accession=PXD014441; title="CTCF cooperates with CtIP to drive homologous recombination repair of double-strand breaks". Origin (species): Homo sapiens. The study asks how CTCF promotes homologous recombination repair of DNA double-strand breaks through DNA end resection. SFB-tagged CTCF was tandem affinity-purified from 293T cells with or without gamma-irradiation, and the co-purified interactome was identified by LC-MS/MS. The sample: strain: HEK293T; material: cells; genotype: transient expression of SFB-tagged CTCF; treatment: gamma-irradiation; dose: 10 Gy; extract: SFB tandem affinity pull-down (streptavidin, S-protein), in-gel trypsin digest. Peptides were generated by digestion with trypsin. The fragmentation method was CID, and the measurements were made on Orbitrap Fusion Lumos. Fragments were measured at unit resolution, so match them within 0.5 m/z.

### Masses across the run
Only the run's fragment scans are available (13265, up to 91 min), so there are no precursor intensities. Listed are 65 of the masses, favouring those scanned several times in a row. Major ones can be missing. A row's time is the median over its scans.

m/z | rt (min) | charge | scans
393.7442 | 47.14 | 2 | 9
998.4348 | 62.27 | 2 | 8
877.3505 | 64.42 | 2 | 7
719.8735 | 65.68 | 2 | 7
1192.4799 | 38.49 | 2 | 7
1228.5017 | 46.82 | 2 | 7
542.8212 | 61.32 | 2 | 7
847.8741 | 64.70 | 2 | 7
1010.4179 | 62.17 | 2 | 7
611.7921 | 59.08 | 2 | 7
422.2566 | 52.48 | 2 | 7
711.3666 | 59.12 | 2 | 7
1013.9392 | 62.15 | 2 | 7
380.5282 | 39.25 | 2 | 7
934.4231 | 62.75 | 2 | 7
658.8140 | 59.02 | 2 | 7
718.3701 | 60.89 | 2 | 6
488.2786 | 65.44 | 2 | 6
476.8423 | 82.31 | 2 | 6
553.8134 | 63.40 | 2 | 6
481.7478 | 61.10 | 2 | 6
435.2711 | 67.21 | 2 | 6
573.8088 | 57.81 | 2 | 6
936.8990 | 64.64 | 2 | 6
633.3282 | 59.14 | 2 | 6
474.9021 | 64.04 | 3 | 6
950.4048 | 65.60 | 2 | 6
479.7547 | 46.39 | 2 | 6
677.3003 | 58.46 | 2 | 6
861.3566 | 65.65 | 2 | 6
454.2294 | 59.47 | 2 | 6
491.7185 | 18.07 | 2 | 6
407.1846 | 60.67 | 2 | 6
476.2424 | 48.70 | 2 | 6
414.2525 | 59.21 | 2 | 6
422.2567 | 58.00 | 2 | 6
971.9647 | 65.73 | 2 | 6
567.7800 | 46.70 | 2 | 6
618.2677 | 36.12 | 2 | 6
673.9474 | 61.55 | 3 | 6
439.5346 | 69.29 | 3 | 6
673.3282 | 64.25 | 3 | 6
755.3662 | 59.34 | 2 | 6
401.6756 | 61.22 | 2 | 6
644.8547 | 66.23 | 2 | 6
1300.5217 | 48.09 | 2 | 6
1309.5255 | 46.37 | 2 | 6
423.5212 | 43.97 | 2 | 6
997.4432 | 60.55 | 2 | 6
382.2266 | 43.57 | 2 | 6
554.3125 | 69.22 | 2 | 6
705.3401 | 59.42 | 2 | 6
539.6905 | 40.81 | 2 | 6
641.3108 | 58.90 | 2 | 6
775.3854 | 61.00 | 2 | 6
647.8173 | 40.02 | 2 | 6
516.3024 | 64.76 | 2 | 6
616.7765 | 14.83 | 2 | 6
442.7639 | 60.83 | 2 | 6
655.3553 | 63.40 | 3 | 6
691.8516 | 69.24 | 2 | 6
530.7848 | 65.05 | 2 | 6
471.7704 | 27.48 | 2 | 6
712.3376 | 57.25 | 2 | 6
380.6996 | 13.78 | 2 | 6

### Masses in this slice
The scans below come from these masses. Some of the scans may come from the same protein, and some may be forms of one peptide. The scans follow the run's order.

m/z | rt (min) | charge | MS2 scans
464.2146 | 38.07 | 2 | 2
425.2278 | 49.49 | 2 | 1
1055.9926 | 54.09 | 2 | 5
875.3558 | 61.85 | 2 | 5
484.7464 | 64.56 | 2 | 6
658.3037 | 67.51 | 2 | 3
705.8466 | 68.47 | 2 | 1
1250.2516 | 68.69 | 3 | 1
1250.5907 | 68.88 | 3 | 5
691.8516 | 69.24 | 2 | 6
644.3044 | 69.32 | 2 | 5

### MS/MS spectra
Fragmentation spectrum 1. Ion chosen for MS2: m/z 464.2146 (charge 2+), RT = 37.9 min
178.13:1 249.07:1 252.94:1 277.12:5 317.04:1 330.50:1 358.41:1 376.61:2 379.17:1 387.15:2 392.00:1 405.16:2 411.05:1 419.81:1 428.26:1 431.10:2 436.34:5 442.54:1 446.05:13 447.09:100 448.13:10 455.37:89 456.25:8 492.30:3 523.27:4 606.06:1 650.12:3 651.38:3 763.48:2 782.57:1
Top hit: (fo)-FTQSGTMK
Est. probability: 85%
Alternatives: none found
Ion assignments: [(277.12, "b2"), (376.61, "y7^2+"), (387.15, "b3-H2O"), (405.16, "b3"), (436.34, "y4"), (455.37, "precursor-H2O^2+"), (492.30, "b4"), (523.27, "y5"), (650.12, "b6"), (651.38, "y6"), (763.48, "b7-H2O")]

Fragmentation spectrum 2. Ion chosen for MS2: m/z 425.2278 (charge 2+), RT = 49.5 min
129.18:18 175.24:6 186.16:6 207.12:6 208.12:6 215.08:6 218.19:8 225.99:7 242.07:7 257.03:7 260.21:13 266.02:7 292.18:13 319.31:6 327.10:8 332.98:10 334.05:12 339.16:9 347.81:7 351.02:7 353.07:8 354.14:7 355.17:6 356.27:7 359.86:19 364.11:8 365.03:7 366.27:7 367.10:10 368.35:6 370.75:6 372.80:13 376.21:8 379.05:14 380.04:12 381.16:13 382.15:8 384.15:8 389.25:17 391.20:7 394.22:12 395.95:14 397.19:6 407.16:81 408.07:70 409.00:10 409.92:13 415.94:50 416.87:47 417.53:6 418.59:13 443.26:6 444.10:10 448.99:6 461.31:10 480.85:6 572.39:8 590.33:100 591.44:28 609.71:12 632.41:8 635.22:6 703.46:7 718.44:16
Top hit: KMDK(fo)TAK
Est. probability: 80%
Alternatives: none found
Ion assignments: [(129.18, "y1-H2O"), (218.19, "y2"), (242.07, "b2-H2O"), (260.21, "b2"), (319.31, "y3"), (415.94, "precursor-H2O^2+"), (572.39, "y5-H2O"), (590.33, "y5"), (591.44, "y5 isotope"), (632.41, "b5")]

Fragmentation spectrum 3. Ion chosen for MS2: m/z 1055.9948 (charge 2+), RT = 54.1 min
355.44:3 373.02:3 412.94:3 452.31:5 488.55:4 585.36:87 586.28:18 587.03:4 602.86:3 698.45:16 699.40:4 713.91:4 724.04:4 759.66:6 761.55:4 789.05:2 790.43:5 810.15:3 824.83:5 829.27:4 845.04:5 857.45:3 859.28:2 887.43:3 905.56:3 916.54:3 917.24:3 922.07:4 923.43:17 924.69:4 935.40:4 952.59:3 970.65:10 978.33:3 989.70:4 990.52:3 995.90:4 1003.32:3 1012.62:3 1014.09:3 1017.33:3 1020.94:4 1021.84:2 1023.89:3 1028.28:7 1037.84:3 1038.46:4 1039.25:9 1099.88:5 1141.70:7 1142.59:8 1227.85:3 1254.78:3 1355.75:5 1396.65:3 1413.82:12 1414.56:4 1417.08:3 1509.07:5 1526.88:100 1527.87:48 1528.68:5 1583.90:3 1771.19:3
Top hit: VGANGEVETLEQGELPPQED
Est. probability: 90%
Alternatives: none found
Ion assignments: [(585.36, "y5"), (586.28, "y5 isotope"), (698.45, "y6"), (699.40, "y6 isotope"), (857.45, "b9"), (952.59, "b10-H2O"), (970.65, "b10"), (1012.62, "y9"), (1141.70, "y10"), (1227.85, "b12"), (1254.78, "y11"), (1355.75, "y12"), (1413.82, "b14"), (1526.88, "b15"), (1527.87, "b15 isotope"), (1583.90, "y14")]

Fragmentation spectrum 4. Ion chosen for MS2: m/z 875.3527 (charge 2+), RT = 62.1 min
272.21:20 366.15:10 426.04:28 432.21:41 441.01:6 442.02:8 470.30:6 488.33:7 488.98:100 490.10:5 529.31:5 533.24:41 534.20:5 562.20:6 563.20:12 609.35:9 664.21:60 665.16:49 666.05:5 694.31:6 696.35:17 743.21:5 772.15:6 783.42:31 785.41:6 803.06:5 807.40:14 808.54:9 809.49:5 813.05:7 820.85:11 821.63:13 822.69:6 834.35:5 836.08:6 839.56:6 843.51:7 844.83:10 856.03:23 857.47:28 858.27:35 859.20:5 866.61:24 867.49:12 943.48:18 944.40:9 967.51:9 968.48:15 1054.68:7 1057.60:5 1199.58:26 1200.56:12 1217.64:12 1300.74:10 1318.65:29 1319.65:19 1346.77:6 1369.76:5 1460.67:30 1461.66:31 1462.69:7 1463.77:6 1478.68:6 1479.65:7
Top hit: (fo)-TFQC(cam)ELC(cam)SYTC(cam)PR
Est. probability: 85%
Alternatives: none found
Ion assignments: [(272.21, "y2"), (432.21, "y3"), (533.24, "y4"), (534.20, "y4 isotope"), (694.31, "b5"), (696.35, "y5"), (783.42, "y6"), (807.40, "b6"), (808.54, "b6 isotope"), (866.61, "precursor-H2O^2+"), (943.48, "y7"), (944.40, "y7 isotope"), (967.51, "b7"), (1199.58, "b9-H2O"), (1200.56, "b9-H2O isotope"), (1217.64, "b9"), (1318.65, "b10"), (1319.65, "b10 isotope"), (1460.67, "b11-H2O"), (1461.66, "b11-NH3"), (1462.69, "b11-NH3 isotope"), (1478.68, "b11")]

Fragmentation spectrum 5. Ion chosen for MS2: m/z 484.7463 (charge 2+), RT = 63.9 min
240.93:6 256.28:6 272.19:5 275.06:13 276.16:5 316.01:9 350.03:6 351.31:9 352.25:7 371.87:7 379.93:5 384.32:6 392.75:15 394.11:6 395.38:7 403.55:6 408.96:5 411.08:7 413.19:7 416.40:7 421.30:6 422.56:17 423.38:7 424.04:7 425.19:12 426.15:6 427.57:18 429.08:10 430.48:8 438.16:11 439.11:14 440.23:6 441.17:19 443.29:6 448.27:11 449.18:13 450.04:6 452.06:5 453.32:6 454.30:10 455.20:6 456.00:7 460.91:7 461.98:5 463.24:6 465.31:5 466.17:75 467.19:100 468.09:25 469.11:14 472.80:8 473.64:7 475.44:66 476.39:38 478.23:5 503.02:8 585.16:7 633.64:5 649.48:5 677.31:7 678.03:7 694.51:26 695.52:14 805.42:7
Top hit: none found

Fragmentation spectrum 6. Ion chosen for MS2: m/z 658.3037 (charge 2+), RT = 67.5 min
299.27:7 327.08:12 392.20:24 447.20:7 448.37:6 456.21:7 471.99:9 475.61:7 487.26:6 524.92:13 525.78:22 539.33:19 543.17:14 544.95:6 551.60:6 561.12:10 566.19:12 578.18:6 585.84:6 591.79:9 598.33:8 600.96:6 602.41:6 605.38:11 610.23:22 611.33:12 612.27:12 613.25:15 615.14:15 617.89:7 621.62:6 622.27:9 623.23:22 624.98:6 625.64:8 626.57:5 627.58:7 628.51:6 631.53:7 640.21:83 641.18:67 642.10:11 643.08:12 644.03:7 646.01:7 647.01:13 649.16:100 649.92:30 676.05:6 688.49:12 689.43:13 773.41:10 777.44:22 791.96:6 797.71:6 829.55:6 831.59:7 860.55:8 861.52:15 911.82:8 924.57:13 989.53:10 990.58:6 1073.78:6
Top hit: (fo)-NALESYAFNMK
Est. probability: 90%
Alternatives: none found
Ion assignments: [(299.27, "a3"), (327.08, "b3"), (392.20, "y3"), (456.21, "b4"), (539.33, "y4"), (543.17, "b5"), (610.23, "y5"), (649.16, "precursor-H2O^2+"), (689.43, "b6-NH3"), (773.41, "y6"), (777.44, "b7"), (860.55, "y7"), (924.57, "b8"), (989.53, "y8"), (990.58, "y8 isotope")]

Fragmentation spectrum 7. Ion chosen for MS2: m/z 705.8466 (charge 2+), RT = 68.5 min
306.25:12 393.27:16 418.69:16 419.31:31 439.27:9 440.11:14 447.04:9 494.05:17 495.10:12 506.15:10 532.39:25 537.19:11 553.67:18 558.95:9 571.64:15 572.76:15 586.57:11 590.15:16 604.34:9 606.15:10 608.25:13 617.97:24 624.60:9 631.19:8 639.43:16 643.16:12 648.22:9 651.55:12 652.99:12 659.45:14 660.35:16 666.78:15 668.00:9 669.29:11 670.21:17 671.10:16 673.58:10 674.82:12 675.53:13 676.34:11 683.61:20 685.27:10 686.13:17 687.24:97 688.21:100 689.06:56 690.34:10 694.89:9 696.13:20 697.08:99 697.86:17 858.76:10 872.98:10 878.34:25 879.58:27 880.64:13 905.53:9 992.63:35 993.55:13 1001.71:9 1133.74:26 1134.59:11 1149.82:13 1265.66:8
Top hit: (fo)-YNILGTNTIMDK
Est. probability: 85%
Alternatives: none found
Ion assignments: [(306.25, "b2"), (393.27, "y3"), (419.31, "b3"), (532.39, "b4"), (697.08, "precursor-H2O^2+"), (879.58, "y8"), (880.64, "y8 isotope"), (905.53, "b8"), (992.63, "y9"), (993.55, "y9 isotope")]

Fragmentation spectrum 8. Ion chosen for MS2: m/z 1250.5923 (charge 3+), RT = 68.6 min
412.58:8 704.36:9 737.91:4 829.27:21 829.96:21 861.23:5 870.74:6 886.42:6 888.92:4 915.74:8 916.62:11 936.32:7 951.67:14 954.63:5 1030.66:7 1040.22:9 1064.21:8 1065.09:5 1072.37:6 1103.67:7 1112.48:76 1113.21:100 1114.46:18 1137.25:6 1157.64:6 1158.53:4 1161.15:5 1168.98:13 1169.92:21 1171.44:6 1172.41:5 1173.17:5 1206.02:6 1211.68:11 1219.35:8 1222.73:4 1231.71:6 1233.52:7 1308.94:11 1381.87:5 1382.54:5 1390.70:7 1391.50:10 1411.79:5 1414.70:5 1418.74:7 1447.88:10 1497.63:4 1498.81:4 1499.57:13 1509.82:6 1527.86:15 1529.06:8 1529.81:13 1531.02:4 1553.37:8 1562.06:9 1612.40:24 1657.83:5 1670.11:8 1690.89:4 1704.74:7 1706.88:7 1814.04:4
Top hit: VGANGEVETLEQGELPPQEDPSWQ(deam)KDPDYQPPAK
Est. probability: 45%
Alternatives: VGANGEVETLEQGELPPQEDPSWQKDPDYQ(deam)PPAK (prob. 25%); VGANGEVETLEQGELPPQ(deam)EDPSWQKDPDYQPPAK (prob. 5%)
The fragments leave the site open.
Ion assignments, assuming the first: [(829.27, "y14^2+ or a9"), (915.74, "y8 or b18-H2O^2+"), (951.67, "y16^2+"), (1030.66, "y9"), (1064.21, "y18^2+"), (1103.67, "y19-H2O^2+"), (1112.48, "y19^2+"), (1168.98, "y20^2+"), (1211.68, "y33-H2O^3+"), (1233.52, "y21^2+"), (1390.70, "y24^2+"), (1497.63, "y26^2+"), (1509.82, "b15-NH3"), (1553.37, "y27-H2O^2+"), (1562.06, "y27^2+"), (1657.83, "y14"), (1704.74, "y30^2+")]

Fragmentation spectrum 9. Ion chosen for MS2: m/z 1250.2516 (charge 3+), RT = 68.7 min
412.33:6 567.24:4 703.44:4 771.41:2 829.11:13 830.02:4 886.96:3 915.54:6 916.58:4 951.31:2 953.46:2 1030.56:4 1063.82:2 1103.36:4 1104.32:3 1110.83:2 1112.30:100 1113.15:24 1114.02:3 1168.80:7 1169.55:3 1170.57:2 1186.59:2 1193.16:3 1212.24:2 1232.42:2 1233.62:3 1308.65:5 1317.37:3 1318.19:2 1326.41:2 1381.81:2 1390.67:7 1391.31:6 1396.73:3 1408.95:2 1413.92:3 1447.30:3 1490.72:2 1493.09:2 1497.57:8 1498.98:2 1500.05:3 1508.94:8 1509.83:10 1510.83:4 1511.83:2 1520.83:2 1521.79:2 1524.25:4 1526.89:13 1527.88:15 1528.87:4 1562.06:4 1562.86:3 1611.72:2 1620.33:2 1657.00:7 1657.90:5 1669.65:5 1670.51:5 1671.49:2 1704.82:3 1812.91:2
Top hit: VGANGEVETLEQGELPPQEDPSWQKDPDYQPPAK
Est. probability: 90%
Alternatives: none found
Ion assignments: [(412.33, "y4"), (703.44, "y6"), (829.11, "y14^2+"), (915.54, "y8"), (916.58, "y8 isotope"), (1030.56, "y9"), (1063.82, "y18^2+"), (1112.30, "y19^2+"), (1396.73, "b14-NH3"), (1497.57, "y26^2+"), (1509.83, "b15-NH3"), (1510.83, "b15-NH3 isotope"), (1526.89, "b15"), (1527.88, "b15 isotope"), (1562.06, "y27^2+"), (1657.00, "y14"), (1657.90, "y14 isotope")]

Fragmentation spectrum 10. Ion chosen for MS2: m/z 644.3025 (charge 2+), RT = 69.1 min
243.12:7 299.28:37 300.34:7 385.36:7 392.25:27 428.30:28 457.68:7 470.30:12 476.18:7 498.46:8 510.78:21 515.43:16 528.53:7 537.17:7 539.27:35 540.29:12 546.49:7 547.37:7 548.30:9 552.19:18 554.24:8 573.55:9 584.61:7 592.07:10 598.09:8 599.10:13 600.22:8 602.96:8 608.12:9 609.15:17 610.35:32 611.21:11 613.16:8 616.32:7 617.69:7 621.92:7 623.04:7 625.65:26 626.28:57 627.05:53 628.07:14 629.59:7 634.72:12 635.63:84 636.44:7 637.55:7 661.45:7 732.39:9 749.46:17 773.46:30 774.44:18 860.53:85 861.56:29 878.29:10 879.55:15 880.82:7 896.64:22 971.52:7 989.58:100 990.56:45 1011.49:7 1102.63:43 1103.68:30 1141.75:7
Relative to scan 6, the neutral mass is about 28.00 Da lighter. Shared peaks include scan 6's y3, y4, y5, y6, y7 and y8. Moved by the same mass: scan 6's b3 to 299.28, b4 to 428.30, b5 to 515.43, b7 to 749.46, b8 to 896.64.
Top hit: NALESYAFNMK
Est. probability: 99%
Alternatives: none found
Ion assignments: [(299.28, "b3"), (392.25, "y3"), (428.30, "b4"), (498.46, "b5-NH3"), (515.43, "b5"), (539.27, "y4"), (540.29, "y4 isotope"), (552.19, "y9^2+"), (610.35, "y5"), (611.21, "y5 isotope"), (635.63, "precursor-H2O^2+"), (661.45, "b6-NH3"), (732.39, "b7-NH3"), (749.46, "b7"), (773.46, "y6"), (774.44, "y6 isotope"), (860.53, "y7"), (861.56, "y7 isotope"), (879.55, "b8-NH3"), (896.64, "b8"), (971.52, "y8-H2O"), (989.58, "y8"), (990.56, "y8 isotope"), (1102.63, "y9"), (1103.68, "y9 isotope")]

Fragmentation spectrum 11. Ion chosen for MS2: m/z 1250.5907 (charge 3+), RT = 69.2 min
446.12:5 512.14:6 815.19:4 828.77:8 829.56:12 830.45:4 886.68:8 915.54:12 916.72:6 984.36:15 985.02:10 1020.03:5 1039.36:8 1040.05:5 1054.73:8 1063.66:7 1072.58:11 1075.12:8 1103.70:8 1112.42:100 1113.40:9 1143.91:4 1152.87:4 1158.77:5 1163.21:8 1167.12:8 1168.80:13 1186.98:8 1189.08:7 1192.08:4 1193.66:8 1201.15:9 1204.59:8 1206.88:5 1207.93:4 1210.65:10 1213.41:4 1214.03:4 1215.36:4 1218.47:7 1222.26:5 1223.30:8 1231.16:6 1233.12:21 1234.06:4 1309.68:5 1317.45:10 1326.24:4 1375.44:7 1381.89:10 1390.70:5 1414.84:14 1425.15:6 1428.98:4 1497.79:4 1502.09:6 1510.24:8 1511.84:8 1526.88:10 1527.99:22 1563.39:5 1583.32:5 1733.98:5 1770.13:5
Relative to scan 9, this peptide measures about 1.02 Da heavier. The peaks in common include scan 9's y8, y18^2+, y19^2+ and y26^2+.
Top hit: VGANGEVETLEQ(deam)GELPPQEDPSWQKDPDYQPPAK
Est. probability: 55%
Alternatives: VGANGEVETLEQGELPPQEDPSWQ(deam)KDPDYQPPAK (prob. 10%); VGAN(deam)GEVETLEQGELPPQEDPSWQKDPDYQPPAK (prob. 5%)
The fragments leave the site open.
Ion assignments, assuming the first: [(886.68, "y15^2+"), (915.54, "y8"), (1054.73, "y18-H2O^2+"), (1063.66, "y18^2+"), (1075.12, "y28^3+"), (1112.42, "y19^2+"), (1158.77, "y10"), (1168.80, "y20^2+"), (1210.65, "b12-H2O"), (1317.45, "y23-H2O^2+"), (1326.24, "y23^2+"), (1381.89, "y24-H2O^2+"), (1390.70, "y24^2+"), (1414.84, "b14"), (1497.79, "y26^2+"), (1527.99, "b15")]

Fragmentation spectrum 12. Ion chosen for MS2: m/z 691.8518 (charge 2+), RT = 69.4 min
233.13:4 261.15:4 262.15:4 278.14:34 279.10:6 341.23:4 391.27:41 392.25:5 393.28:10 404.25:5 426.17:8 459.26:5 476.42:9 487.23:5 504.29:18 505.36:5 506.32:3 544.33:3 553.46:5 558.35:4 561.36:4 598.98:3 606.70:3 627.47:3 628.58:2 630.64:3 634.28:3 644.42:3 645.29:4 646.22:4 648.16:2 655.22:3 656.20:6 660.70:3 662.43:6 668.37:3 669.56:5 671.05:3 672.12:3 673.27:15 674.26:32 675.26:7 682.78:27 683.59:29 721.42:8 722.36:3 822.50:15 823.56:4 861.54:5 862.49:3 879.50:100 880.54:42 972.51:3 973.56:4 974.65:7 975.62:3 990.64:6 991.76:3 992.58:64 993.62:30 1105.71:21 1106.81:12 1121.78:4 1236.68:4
Against scan 7, the neutral mass is about 27.99 Da lighter. Shared peaks include scan 7's y3, y8 and y9. Shifted by that mass: scan 7's b2 to 278.14, b3 to 391.27, b4 to 504.29.
Top hit: YNILGTNTIMDK
Est. probability: 99%
Alternatives: none found
Ion assignments: [(261.15, "b2-NH3"), (278.14, "b2"), (391.27, "b3"), (392.25, "b3 isotope"), (393.28, "y3"), (476.42, "a4"), (487.23, "b4-NH3"), (504.29, "b4"), (505.36, "b4 isotope"), (506.32, "y4"), (544.33, "b5-NH3"), (553.46, "y10^2+"), (561.36, "b5"), (644.42, "b6-H2O"), (662.43, "b6"), (682.78, "precursor-H2O^2+"), (721.42, "y6"), (722.36, "y6 isotope"), (822.50, "y7"), (823.56, "y7 isotope"), (861.54, "y8-H2O"), (879.50, "y8"), (880.54, "y8 isotope"), (972.51, "b9-H2O"), (973.56, "b9-NH3"), (974.65, "y9-H2O"), (990.64, "b9"), (991.76, "b9 isotope"), (992.58, "y9"), (993.62, "y9 isotope"), (1105.71, "y10"), (1106.81, "y10 isotope"), (1121.78, "b10"), (1236.68, "b11")]

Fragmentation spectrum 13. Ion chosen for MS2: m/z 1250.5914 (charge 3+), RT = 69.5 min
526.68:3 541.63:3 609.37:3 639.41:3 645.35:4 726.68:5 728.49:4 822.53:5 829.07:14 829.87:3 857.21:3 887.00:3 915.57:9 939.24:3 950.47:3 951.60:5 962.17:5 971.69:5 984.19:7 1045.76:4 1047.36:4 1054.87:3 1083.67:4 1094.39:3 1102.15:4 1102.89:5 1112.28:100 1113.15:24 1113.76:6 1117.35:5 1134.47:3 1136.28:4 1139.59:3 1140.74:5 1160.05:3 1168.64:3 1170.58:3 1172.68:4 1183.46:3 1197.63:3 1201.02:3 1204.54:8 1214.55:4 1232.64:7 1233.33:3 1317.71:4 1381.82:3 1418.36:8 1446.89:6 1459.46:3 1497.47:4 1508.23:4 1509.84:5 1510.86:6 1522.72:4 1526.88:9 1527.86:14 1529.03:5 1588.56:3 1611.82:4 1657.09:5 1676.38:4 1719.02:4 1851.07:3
Top hit: VGANGEVETLEQ(deam)GELPPQEDPSWQKDPDYQPPAK
Est. probability: 40%
Alternatives: VGANGEVETLEQGELPPQEDPSWQKDPDYQPPAK at M+1 (prob. 25%); VGAN(deam)GEVETLEQGELPPQEDPSWQKDPDYQPPAK (prob. 5%); VGANGEVETLEQGELPPQ(deam)EDPSWQKDPDYQPPAK (prob. 5%)
Ion assignments, assuming the first: [(609.37, "b7-H2O"), (829.07, "y14^2+"), (915.57, "y8"), (1112.28, "y19^2+"), (1139.59, "b22^2+"), (1140.74, "y10-H2O"), (1168.64, "y20^2+"), (1232.64, "b23^2+"), (1418.36, "b26^2+"), (1509.84, "b15-H2O"), (1510.86, "b15-NH3"), (1527.86, "b15"), (1529.03, "b15 isotope"), (1611.82, "y28^2+"), (1657.09, "y14"), (1676.38, "y29^2+")]

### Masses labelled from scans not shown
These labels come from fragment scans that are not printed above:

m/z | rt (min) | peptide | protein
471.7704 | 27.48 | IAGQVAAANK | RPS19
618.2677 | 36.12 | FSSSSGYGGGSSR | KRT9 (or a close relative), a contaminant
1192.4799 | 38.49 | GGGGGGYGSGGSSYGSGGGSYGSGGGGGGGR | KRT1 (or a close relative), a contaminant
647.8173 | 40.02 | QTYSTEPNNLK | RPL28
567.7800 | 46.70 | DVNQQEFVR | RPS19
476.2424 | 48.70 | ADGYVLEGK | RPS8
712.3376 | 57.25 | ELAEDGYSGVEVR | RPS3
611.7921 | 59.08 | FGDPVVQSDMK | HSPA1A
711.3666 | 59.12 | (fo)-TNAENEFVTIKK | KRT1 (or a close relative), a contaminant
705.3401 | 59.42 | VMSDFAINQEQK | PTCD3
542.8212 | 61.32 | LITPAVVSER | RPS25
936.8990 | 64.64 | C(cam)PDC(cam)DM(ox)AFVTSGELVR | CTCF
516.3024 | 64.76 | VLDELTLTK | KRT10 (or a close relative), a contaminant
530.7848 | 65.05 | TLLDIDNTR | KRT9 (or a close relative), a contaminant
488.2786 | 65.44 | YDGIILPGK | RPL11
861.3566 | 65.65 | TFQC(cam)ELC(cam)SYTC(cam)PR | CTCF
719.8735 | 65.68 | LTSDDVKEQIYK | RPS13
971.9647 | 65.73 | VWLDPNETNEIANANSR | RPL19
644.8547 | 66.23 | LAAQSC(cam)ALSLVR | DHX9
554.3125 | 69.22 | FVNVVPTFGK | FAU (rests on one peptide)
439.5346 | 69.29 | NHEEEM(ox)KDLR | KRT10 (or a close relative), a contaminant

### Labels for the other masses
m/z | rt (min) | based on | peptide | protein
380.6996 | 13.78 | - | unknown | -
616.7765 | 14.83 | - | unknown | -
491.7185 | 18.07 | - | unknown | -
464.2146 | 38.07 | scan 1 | (fo)-FTQSGTMK | CTCF (or a close relative)
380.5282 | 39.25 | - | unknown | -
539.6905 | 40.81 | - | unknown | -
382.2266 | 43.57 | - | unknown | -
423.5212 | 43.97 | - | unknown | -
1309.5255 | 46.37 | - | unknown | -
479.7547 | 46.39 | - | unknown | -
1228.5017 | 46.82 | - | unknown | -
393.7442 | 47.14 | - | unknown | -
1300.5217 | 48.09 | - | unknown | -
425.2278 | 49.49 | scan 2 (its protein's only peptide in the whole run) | KMDK(fo)TAK (uncertain) | DDX24, if the peptide is right (rests on one peptide)
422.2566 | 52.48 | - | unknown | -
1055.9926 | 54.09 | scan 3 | VGANGEVETLEQGELPPQED | CTCF
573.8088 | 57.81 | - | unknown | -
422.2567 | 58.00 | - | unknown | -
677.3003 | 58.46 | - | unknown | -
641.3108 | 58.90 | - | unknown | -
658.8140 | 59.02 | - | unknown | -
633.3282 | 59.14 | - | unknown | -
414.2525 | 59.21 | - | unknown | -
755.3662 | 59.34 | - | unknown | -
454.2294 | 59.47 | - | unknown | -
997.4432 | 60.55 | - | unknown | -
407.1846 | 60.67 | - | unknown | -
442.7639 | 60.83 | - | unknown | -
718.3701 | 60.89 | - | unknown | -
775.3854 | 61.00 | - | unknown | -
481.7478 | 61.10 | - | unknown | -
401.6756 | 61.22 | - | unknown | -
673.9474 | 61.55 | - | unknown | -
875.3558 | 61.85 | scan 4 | (fo)-TFQC(cam)ELC(cam)SYTC(cam)PR | CTCF
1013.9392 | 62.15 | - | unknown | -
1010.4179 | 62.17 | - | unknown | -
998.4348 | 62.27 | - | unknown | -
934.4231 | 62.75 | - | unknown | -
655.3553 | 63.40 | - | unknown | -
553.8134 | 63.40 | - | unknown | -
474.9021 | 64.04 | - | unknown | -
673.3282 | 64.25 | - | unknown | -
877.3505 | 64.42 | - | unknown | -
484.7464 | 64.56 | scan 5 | unknown | -
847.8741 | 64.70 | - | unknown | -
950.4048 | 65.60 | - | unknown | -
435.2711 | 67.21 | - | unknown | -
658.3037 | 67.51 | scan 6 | (fo)-NALESYAFNMK | HSPA1A (or a close relative)
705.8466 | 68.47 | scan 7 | (fo)-YNILGTNTIMDK | HNRNPU
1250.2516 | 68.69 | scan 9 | VGANGEVETLEQGELPPQEDPSWQKDPDYQPPAK | CTCF
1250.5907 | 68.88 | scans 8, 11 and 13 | VGANGEVETLEQ(deam)GELPPQEDPSWQKDPDYQPPAK (uncertain) | CTCF, if the peptide is right
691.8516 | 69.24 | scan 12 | YNILGTNTIMDK | HNRNPU
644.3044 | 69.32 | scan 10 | NALESYAFNMK | HSPA1A (or a close relative)
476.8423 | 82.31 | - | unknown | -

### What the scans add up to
- Scans 1, 3, 4 and 9: 4 peptides of Transcriptional repressor CTCF (CTCF, P49711). These scans cover residues 169-202, 265-277 and 416-423 of its 727 residues. 1 of the peptides could also come from a close relative. Scans 8, 11 and 13 may belong here too.